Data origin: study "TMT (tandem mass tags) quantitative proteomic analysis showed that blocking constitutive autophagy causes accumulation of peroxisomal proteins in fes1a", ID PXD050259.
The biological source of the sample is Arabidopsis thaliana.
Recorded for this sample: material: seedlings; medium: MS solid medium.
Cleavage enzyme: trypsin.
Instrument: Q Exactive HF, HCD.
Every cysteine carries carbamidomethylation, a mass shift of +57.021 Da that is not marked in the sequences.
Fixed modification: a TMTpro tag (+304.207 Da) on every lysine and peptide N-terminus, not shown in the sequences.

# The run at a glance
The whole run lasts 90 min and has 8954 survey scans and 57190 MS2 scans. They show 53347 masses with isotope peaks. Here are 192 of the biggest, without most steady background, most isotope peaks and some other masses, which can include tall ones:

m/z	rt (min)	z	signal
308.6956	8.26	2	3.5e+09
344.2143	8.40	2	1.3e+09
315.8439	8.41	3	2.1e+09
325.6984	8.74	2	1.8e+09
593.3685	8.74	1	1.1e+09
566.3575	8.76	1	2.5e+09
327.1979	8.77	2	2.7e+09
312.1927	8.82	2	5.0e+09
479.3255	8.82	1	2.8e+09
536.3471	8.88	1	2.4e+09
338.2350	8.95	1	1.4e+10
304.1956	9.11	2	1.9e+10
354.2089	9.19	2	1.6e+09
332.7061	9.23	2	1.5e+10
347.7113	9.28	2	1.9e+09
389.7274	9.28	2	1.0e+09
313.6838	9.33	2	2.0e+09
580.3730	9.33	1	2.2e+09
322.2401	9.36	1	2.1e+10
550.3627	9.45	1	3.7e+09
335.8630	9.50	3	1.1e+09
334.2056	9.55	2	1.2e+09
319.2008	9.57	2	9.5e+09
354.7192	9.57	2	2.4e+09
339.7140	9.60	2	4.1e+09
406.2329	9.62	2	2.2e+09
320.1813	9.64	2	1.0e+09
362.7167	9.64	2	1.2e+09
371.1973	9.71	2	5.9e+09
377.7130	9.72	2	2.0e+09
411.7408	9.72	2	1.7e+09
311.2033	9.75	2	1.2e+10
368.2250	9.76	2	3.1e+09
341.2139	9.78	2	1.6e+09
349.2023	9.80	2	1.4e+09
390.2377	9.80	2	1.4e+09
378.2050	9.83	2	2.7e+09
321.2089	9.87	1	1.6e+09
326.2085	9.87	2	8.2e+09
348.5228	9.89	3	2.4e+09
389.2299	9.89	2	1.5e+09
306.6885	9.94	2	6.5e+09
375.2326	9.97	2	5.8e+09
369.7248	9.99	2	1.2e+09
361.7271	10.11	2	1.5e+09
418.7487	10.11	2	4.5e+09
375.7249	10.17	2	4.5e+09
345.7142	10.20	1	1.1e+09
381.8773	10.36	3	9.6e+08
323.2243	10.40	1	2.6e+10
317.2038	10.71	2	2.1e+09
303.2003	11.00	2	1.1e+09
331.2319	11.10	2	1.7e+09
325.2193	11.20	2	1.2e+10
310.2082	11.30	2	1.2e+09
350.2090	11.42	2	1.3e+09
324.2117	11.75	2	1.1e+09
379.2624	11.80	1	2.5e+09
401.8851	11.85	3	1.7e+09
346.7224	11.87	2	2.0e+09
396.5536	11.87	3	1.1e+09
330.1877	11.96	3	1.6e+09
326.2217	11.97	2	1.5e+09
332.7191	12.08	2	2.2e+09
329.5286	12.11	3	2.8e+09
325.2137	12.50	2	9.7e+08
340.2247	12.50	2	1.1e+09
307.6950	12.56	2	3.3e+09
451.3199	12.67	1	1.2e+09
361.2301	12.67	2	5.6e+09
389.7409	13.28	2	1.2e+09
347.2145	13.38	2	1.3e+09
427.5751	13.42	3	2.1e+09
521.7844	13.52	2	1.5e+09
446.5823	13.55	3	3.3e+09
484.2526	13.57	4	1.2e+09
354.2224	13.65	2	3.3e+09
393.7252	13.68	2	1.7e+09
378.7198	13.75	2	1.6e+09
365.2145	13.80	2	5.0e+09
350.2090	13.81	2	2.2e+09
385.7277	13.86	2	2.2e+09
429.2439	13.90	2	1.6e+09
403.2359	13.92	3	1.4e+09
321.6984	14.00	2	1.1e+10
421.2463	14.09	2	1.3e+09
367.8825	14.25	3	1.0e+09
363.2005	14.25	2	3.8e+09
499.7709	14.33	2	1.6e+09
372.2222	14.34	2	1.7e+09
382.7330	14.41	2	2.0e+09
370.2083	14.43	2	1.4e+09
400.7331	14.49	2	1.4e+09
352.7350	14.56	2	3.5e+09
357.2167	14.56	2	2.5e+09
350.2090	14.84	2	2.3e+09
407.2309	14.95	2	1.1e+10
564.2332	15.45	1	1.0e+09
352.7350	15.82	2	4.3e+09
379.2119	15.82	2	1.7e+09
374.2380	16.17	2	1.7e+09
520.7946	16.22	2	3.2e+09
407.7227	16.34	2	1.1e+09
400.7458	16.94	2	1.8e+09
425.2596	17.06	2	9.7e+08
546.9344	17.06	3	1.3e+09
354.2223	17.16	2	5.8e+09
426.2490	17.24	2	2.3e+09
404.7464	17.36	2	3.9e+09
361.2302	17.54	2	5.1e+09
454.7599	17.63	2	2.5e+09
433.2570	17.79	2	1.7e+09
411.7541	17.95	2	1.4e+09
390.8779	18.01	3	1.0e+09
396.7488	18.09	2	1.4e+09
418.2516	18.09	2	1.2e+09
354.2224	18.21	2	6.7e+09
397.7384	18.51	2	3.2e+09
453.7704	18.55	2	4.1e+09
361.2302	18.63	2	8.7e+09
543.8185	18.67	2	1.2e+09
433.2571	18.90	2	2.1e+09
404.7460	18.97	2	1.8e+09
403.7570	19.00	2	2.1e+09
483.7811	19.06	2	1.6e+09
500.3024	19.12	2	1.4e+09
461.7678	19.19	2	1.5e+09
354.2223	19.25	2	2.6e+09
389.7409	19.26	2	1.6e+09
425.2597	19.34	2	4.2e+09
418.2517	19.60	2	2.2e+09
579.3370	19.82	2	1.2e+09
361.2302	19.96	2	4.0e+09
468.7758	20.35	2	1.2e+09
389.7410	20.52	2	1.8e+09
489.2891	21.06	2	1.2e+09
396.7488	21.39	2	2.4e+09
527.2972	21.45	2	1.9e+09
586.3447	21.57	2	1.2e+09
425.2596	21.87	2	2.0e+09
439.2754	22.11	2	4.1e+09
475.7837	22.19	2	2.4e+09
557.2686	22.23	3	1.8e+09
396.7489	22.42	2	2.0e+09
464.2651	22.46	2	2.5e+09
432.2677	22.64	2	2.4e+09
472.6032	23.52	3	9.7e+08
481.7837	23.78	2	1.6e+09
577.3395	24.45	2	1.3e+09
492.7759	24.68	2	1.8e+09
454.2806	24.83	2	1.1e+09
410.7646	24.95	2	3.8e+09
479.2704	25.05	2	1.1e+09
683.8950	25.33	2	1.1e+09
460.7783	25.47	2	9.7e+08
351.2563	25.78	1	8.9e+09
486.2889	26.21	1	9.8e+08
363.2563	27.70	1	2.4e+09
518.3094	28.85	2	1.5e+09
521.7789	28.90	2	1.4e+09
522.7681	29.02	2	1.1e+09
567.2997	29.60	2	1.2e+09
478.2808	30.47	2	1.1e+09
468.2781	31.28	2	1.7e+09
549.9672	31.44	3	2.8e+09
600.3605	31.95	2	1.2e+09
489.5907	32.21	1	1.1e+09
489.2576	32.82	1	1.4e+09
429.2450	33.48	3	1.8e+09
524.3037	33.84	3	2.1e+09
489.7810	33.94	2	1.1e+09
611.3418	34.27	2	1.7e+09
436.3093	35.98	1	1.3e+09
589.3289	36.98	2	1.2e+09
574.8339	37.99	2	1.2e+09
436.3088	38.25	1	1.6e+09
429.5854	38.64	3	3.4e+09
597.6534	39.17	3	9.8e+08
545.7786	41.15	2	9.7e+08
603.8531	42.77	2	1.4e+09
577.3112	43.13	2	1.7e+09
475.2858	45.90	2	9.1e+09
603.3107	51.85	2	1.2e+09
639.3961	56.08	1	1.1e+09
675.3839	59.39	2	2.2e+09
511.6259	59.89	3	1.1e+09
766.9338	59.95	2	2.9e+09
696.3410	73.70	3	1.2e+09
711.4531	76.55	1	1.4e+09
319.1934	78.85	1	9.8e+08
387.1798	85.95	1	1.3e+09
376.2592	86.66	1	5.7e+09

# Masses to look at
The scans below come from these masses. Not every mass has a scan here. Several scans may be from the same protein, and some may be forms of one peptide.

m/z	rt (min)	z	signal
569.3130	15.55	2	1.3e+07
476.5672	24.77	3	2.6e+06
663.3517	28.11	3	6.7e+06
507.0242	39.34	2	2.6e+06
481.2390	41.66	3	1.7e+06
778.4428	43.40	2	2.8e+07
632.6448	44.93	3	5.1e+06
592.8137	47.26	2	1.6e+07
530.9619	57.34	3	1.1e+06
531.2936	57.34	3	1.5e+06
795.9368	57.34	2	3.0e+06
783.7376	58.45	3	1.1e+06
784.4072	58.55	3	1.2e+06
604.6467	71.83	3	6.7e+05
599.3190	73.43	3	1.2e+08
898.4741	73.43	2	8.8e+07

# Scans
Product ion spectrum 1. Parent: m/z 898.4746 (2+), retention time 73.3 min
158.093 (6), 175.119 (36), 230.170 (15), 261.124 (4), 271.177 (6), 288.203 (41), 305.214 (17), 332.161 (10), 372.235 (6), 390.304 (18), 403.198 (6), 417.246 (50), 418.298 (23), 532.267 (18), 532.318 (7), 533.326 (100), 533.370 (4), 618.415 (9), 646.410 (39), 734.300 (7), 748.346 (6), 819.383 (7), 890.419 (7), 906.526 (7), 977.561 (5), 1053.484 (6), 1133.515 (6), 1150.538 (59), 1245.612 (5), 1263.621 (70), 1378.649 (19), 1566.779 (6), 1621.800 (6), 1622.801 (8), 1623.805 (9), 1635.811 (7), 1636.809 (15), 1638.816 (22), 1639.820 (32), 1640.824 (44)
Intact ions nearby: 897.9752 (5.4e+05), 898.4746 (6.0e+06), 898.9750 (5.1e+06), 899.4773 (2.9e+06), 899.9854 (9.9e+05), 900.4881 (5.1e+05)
Interpreted peaks: 175.12 [y1], 288.20 [y2], 417.25 [y3], 532.27 [y4], 748.35 [y6], 819.38 [y7], 890.42 [y8], 1053.48 [y9], 1150.54 [y10], 1263.62 [y11], 1378.65 [y12], 418.30 [b1], 533.33 [b2], 646.41 [b3], 906.53 [b5], 977.56 [b6], 158.09 [y1-NH3], 271.18 [y2-NH3], 1133.52 [y10-NH3], 1245.61 [y11-H2O], 390.30 [a1], 618.42 [a3], 261.12 [internal PY], 332.16 [internal PYA], 403.20 [internal PYAA], 305.21 [intact tag]
ID: IDIPYAASEDELR, probability 99%
From: Small COPII coat GTPase SAR1A (SAR1A, O04834) (or a close relative)

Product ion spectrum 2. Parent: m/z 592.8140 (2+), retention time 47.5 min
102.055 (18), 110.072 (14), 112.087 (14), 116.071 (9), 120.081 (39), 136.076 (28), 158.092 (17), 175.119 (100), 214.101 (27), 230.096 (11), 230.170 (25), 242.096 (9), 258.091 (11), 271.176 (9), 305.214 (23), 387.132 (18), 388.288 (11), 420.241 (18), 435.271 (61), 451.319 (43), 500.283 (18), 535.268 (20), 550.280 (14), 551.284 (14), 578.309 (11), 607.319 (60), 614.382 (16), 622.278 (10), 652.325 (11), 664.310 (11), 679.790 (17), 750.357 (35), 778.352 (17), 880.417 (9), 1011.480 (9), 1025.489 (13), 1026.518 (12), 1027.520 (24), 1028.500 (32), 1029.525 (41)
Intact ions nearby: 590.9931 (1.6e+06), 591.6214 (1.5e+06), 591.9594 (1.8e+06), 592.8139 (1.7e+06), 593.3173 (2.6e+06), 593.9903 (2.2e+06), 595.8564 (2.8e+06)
Interpreted peaks: 175.12 [y1], 435.27 [y3], 607.32 [y5], 578.31 [b3], 750.36 [b5], 158.09 [y1-NH3], 271.18 [y2-NH3], 112.09 [Imm-R-NH3], 120.08 [Imm-F], 305.21 [intact tag]
ID: SADGDFLR, probability 85%
From: Protein disulfide-isomerase 5-4 (PDIL5-4, Q9T042)

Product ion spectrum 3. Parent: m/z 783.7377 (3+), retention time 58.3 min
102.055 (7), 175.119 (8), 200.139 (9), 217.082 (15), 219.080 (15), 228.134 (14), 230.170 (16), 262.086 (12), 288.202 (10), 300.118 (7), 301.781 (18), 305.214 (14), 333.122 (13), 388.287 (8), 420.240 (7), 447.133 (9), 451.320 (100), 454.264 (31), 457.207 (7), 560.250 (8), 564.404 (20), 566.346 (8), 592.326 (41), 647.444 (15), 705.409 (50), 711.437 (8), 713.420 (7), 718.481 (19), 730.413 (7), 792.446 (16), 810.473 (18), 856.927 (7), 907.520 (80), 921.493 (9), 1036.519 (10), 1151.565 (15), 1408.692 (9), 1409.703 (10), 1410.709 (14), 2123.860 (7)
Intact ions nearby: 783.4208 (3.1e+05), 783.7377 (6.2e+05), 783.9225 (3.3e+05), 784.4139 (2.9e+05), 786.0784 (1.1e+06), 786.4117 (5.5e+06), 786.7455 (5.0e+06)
Interpreted peaks: 451.32 [y1], 564.40 [y2], 711.44 [y3], 420.24 [b1], 592.33 [b3], 705.41 [b4], 792.45 [b5], 921.49 [b6], 1036.52 [b7], 647.44 [y3-CH4SO], 718.48 [y4-CH4SO], 1410.71 [y10-H2O], 447.13 [internal SEDD], 102.06 [Imm-E], 305.21 [intact tag]
ID: DTAISEDDSETVAM(ox)IK, probability 99%
From: NifU-like protein 4, mitochondrial (NIFU4, Q9LIG6)

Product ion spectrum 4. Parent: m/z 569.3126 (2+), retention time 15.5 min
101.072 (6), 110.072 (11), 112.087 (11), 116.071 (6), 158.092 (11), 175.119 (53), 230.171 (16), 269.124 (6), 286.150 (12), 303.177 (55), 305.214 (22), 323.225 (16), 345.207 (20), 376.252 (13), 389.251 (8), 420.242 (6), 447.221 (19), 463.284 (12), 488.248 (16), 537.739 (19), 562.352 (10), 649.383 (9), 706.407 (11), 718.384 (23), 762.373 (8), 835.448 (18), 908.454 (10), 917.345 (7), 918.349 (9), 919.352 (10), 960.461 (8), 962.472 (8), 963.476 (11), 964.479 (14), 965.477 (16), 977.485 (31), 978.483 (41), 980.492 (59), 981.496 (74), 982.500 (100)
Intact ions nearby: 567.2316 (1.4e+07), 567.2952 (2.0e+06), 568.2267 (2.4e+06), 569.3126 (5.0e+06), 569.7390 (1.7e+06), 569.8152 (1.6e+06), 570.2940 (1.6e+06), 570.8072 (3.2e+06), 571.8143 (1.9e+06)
Interpreted peaks: 175.12 [y1], 303.18 [y2], 762.37 [y7], 376.25 [b1], 463.28 [b2], 562.35 [b3], 649.38 [b4], 706.41 [b5], 835.45 [b6], 158.09 [y1-NH3], 286.15 [y2-NH3], 101.07 [Imm-Q], 112.09 [Imm-R-NH3], 305.21 [intact tag]
ID: ASVSGEQR, probability 99%
From: Ubiquitin-conjugating enzyme E2 32 (UBC32, Q9LSP7)

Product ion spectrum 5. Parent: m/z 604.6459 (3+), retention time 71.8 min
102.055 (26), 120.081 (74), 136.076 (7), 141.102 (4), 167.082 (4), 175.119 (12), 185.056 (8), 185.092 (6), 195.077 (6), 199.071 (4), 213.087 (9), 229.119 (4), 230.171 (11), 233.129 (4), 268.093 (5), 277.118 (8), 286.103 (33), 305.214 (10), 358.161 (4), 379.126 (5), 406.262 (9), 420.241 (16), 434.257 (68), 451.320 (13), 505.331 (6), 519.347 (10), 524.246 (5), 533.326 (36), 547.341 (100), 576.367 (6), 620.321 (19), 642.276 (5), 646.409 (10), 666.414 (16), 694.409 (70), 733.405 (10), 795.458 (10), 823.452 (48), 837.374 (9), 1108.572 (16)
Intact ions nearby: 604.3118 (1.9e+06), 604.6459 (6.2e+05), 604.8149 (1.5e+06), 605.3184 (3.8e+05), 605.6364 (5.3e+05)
Interpreted peaks: 175.12 [y1], 533.33 [b2], 646.41 [b3], 505.33 [a2], 102.06 [Imm-E], 136.08 [Imm-Y], 305.21 [intact tag]
ID: IDIPYASSEDELR, probability 90%
From: a variant or close relative of Small COPII coat GTPase SAR1A (SAR1A, O04834)

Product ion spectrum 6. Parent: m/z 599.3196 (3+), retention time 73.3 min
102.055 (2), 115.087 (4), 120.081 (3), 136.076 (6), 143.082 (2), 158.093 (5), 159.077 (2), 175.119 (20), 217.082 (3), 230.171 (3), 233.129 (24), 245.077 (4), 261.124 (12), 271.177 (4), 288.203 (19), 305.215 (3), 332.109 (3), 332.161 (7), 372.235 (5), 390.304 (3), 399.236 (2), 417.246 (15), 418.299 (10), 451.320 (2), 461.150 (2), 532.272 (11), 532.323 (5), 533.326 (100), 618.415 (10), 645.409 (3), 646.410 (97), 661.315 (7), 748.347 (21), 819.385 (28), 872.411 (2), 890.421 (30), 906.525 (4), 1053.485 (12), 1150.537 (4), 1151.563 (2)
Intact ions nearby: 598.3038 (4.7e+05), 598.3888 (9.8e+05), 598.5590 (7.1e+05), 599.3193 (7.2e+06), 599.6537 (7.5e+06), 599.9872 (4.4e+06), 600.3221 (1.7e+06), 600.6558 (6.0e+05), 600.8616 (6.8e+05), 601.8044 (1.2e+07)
The same neutral mass as scan 1, in a different charge state and at about the same time. Shared peaks include that scan's y2, y3, y4, y6, y7, y8, y9 and y10.
Interpreted peaks: 175.12 [y1], 288.20 [y2], 417.25 [y3], 532.27 [y4], 661.32 [y5], 748.35 [y6], 819.39 [y7], 890.42 [y8], 1053.49 [y9], 1150.54 [y10], 418.30 [b1], 533.33 [b2], 646.41 [b3], 906.53 [b5], 158.09 [y1-NH3], 271.18 [y2-NH3], 399.24 [y3-H2O], 872.41 [y8-H2O], 390.30 [a1], 618.42 [a3], 115.09 [internal AA-CO], 143.08 [internal AA], 159.08 [internal AS], 217.08 [internal SE], 233.13 [internal PY-CO], 245.08 [internal ED], 261.12 [internal PY], 332.11 [internal SED], 332.16 [internal PYA], 461.15 [internal SEDE], 102.06 [Imm-E], 136.08 [Imm-Y], 305.22 [intact tag]
ID: IDIPYAASEDELR, probability 99%
From: Small COPII coat GTPase SAR1A (SAR1A, O04834) (or a close relative)

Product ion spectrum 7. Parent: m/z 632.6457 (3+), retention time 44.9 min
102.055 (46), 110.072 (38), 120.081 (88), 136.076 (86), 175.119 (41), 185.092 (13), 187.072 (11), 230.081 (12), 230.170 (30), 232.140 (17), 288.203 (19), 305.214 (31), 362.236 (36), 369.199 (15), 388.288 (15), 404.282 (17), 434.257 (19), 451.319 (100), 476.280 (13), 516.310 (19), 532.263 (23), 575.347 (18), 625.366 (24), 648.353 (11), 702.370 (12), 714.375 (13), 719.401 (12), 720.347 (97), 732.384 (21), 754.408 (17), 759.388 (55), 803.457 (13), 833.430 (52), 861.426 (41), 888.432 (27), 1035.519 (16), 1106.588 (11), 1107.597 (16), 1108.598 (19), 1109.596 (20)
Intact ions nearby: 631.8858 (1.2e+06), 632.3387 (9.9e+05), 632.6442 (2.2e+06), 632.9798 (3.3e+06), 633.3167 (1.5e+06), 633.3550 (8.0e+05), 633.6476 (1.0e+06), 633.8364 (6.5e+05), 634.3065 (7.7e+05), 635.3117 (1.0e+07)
Interpreted peaks: 175.12 [y1], 232.14 [y2], 369.20 [y3], 532.26 [y4], 702.37 [y6], 759.39 [y7], 888.43 [y8], 362.24 [b1], 516.31 [b3], 732.38 [b5], 861.43 [b6], 714.38 [b5-H2O], 833.43 [a6], 187.07 [internal EG], 102.06 [Imm-E], 110.07 [Imm-H], 120.08 [Imm-F], 136.08 [Imm-Y], 305.21 [intact tag]
ID: GPGDTEFEGGIYHGR, probability 99%
From: Ubiquitin-conjugating enzyme E2 32 (UBC32, Q9LSP7)

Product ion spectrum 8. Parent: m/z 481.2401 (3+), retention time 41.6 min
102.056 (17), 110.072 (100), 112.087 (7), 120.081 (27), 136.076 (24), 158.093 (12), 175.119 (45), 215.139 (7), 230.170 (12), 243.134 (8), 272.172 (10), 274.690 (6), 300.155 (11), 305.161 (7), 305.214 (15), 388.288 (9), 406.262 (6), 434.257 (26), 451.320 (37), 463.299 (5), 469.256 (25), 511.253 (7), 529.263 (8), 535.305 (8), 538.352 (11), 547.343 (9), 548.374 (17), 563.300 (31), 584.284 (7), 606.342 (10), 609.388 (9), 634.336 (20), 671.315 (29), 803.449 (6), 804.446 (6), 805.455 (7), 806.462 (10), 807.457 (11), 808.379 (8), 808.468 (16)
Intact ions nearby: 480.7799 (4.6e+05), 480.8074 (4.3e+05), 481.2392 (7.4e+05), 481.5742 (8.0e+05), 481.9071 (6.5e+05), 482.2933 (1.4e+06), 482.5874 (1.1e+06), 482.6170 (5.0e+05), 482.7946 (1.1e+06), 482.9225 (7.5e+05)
Interpreted peaks: 175.12 [y1], 469.26 [y3], 584.28 [y4], 671.32 [y5], 808.38 [y6], 434.26 [b1], 563.30 [b2], 634.34 [b3], 158.09 [y1-NH3], 305.16 [y2-NH3], 406.26 [a1], 535.31 [a2], 606.34 [a3], 102.06 [Imm-E], 110.07 [Imm-H], 112.09 [Imm-R-NH3], 120.08 [Imm-F], 305.21 [intact tag]
ID: EEAHSDFFR, probability 99%
From: Isoamylase 1, chloroplastic (ISA1, O04196)

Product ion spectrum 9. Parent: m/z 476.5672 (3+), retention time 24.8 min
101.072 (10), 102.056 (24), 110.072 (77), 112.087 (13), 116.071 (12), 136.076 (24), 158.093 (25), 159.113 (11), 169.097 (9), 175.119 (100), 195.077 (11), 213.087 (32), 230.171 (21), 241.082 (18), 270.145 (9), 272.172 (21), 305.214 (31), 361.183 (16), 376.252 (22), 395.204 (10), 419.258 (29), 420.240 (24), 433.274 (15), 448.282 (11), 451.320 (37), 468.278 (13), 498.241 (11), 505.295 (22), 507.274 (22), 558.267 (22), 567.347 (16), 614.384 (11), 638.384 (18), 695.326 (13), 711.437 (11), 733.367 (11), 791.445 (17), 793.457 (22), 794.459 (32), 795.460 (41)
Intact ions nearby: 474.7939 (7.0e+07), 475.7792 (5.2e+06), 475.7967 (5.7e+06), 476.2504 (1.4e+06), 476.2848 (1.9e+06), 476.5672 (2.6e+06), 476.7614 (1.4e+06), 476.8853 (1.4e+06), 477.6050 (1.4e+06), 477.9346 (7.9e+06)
Interpreted peaks: 175.12 [y1], 395.20 [y3], 558.27 [y4], 695.33 [y5], 420.24 [b1], 507.27 [b2], 733.37 [b4], 158.09 [y1-NH3], 102.06 [Imm-E], 110.07 [Imm-H], 112.09 [Imm-R-NH3], 136.08 [Imm-Y], 305.21 [intact tag]
ID: DSPEHYGYR, probability 95%
From: Probable pectate lyase 22 (At5g63180, Q93Z25)

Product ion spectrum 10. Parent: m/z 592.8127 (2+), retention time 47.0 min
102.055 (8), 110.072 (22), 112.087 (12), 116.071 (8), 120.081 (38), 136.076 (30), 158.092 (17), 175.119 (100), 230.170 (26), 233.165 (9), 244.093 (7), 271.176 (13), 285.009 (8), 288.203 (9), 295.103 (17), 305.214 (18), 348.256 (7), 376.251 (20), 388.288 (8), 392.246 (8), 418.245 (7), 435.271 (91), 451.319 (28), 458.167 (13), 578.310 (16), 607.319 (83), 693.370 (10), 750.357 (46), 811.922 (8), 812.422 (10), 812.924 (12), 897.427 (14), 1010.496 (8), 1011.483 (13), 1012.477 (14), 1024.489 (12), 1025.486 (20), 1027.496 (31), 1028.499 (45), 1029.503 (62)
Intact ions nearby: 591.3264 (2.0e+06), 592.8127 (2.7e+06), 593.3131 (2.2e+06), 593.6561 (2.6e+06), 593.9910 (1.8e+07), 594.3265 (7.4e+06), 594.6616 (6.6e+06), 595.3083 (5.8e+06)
The same precursor as scan 2. The peaks in common include that scan's b3, b5, y1, y3 and y5.
Interpreted peaks: 175.12 [y1], 288.20 [y2], 435.27 [y3], 607.32 [y5], 392.25 [b1], 578.31 [b3], 750.36 [b5], 897.43 [b6], 158.09 [y1-NH3], 271.18 [y2-NH3], 418.25 [y3-NH3], 244.09 [internal ADG], 112.09 [Imm-R-NH3], 120.08 [Imm-F], 305.21 [intact tag]
ID: SADGDFLR, probability 99%
From: Protein disulfide-isomerase 5-4 (PDIL5-4, Q9T042)

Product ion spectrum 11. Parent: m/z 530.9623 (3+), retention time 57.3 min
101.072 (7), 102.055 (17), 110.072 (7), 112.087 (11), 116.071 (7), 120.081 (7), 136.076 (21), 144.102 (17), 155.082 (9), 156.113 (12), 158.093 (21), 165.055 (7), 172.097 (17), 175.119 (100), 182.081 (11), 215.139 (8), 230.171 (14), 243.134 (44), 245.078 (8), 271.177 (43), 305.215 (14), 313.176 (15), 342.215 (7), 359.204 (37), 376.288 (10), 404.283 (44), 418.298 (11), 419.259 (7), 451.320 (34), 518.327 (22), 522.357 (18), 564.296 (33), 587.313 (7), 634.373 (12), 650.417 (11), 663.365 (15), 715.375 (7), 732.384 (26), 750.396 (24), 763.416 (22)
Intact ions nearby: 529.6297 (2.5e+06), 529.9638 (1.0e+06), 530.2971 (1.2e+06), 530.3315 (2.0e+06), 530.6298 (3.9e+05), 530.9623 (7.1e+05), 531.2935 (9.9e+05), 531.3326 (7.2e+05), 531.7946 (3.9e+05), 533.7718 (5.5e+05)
Interpreted peaks: 175.12 [y1], 359.20 [y3], 587.31 [y5], 715.38 [y6], 404.28 [b1], 634.37 [b3], 763.42 [b4], 158.09 [y1-NH3], 376.29 [a1], 101.07 [Imm-Q], 102.06 [Imm-E], 112.09 [Imm-R-NH3], 305.22 [intact tag]
ID: VTEEIQLDPSR, probability 99%
From: Isoamylase 1, chloroplastic (ISA1, O04196)

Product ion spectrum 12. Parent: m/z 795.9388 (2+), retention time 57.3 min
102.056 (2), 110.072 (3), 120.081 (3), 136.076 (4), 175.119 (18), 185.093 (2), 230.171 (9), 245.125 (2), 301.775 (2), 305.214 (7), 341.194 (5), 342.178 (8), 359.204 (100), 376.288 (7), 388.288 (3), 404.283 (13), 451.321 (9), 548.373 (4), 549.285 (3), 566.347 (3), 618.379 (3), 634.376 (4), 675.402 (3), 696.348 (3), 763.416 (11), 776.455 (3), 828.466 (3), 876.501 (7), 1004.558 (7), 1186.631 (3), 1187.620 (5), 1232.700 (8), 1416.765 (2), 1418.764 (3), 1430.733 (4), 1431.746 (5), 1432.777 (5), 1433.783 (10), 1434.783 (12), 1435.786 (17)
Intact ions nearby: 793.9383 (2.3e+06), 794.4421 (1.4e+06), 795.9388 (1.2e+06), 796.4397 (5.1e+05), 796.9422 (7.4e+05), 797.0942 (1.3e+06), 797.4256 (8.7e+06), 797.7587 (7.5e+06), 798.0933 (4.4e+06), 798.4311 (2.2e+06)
The same neutral mass as scan 11, in a different charge state and at about the same time. Recurring here: that scan's b1, b3, b4, y1 and y3.
Interpreted peaks: 175.12 [y1], 359.20 [y3], 828.47 [y7], 404.28 [b1], 634.38 [b3], 763.42 [b4], 876.50 [b5], 1004.56 [b6], 1416.77 [b10], 245.13 [y2-NH3], 341.19 [y3-H2O], 342.18 [y3-NH3], 376.29 [a1], 185.09 [internal PS], 102.06 [Imm-E], 305.21 [intact tag]
ID: VTEEIQLDPSR, probability 99%
From: Isoamylase 1, chloroplastic (ISA1, O04196)

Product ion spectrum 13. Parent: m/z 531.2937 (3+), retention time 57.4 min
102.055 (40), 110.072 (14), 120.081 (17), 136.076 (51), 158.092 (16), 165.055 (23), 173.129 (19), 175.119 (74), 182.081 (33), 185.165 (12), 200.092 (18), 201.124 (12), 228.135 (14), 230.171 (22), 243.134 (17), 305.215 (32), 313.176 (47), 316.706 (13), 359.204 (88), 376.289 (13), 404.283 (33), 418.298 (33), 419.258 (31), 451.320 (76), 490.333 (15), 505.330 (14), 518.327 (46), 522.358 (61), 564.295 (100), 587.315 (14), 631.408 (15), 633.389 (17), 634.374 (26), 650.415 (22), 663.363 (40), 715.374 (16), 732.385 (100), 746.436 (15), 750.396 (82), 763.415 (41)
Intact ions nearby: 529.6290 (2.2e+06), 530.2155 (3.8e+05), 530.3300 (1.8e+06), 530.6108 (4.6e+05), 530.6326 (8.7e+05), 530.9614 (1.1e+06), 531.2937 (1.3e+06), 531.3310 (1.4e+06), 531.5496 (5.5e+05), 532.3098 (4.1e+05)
Interpreted peaks: 175.12 [y1], 359.20 [y3], 587.32 [y5], 715.37 [y6], 404.28 [b1], 505.33 [b2], 634.37 [b3], 763.42 [b4], 158.09 [y1-NH3], 376.29 [a1], 102.06 [Imm-E], 305.22 [intact tag]
ID: VTEEIQLDPSR selected as M+1, probability 99%
From: Isoamylase 1, chloroplastic (ISA1, O04196)

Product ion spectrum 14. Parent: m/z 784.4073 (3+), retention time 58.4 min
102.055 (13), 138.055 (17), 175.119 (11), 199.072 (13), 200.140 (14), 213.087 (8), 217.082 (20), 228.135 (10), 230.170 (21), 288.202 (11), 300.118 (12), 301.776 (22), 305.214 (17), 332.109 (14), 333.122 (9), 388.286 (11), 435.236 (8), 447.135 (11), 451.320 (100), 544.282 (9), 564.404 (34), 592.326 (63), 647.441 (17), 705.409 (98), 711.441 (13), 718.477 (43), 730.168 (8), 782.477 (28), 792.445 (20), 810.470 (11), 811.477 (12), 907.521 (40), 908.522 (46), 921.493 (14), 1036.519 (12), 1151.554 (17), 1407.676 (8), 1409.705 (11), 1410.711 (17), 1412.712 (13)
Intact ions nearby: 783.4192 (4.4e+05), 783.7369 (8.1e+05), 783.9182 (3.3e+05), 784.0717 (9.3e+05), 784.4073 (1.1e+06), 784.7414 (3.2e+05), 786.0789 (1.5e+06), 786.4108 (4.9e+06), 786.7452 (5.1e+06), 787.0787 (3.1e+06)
Interpreted peaks: 451.32 [y1], 564.40 [y2], 711.44 [y3], 782.48 [y4], 592.33 [b3], 705.41 [b4], 792.45 [b5], 921.49 [b6], 1036.52 [b7], 1151.55 [b8], 647.44 [y3-CH4SO], 718.48 [y4-CH4SO], 1410.71 [y10-H2O], 199.07 [internal SE-H2O], 217.08 [internal SE], 332.11 [internal SED], 447.14 [internal SEDD], 102.06 [Imm-E], 305.21 [intact tag]
ID: DTAISEDDSETVAM(ox)IK selected as M+2, probability 99%
From: NifU-like protein 4, mitochondrial (NIFU4, Q9LIG6)

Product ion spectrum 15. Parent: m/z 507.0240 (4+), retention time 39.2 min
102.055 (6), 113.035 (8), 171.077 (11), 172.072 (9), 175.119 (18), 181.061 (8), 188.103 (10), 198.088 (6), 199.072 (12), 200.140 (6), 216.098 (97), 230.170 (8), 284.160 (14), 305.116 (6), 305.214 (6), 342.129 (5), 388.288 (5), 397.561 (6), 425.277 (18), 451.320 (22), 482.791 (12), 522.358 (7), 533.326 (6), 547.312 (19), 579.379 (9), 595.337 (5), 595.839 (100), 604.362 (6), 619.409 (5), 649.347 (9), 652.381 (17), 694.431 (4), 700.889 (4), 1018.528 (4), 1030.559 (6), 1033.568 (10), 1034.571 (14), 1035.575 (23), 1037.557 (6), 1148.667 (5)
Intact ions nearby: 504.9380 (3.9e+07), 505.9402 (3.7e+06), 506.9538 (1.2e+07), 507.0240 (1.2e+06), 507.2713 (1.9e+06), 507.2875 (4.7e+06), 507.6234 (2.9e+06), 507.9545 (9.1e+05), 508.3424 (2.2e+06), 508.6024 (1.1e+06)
Interpreted peaks: no assignments
ID: none found

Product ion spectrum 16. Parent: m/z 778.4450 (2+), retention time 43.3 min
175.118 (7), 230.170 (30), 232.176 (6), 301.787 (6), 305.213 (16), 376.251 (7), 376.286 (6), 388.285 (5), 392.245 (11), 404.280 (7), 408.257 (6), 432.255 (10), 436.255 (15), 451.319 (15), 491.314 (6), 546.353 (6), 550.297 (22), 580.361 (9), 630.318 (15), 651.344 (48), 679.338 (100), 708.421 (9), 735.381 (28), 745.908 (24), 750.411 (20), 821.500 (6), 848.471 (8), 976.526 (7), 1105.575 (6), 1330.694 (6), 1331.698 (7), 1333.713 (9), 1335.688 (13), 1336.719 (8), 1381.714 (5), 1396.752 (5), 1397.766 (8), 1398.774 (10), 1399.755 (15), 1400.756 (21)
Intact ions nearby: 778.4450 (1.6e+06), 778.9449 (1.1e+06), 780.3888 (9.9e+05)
Interpreted peaks: 451.32 [y1], 580.36 [y2], 708.42 [y3], 821.50 [y4], 392.25 [b1], 491.31 [b2], 735.38 [b4], 848.47 [b5], 976.53 [b6], 1105.58 [b7], 305.21 [intact tag]
ID: SVEDIQEK, probability 99%
From: Methylenetetrahydrofolate reductase (NADH) 2 (MTHFR2, O80585)

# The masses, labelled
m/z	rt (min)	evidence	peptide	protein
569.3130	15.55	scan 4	ASVSGEQR	UBC32
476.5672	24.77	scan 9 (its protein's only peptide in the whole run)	DSPEHYGYR	At5g63180 (rests on one peptide)
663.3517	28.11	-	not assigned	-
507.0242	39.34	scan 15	not assigned	-
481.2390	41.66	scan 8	EEAHSDFFR	ISA1
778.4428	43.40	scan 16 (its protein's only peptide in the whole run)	SVEDIQEK	MTHFR2 (rests on one peptide)
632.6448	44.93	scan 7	GPGDTEFEGGIYHGR	UBC32
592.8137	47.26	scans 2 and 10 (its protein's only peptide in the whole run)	SADGDFLR	PDIL5-4 (rests on one peptide)
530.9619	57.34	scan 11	VTEEIQLDPSR	ISA1
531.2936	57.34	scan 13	VTEEIQLDPSR selected as M+1	ISA1
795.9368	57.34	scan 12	VTEEIQLDPSR	ISA1
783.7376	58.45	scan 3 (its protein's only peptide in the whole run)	DTAISEDDSETVAM(ox)IK	NIFU4 (rests on one peptide)
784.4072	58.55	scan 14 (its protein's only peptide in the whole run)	DTAISEDDSETVAM(ox)IK selected as M+2	NIFU4 (rests on one peptide)
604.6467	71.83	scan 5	IDIPYASSEDELR	a variant or close relative of SAR1A
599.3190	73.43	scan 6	IDIPYAASEDELR	SAR1A (or a close relative)
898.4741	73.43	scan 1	IDIPYAASEDELR	SAR1A (or a close relative)

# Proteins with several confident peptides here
- Scans 1, 5 and 6: 2 peptides of Small COPII coat GTPase SAR1A (SAR1A, O04834) or of its close relatives.
- Scans 4 and 7: 2 peptides of Ubiquitin-conjugating enzyme E2 32 (UBC32, Q9LSP7). These scans cover residues 49-63 and 253-260 of its 309 residues.
- Scans 8, 11, 12 and 13: 2 peptides of Isoamylase 1, chloroplastic (ISA1, O04196). These scans cover residues 113-123 and 639-647 of its 783 residues.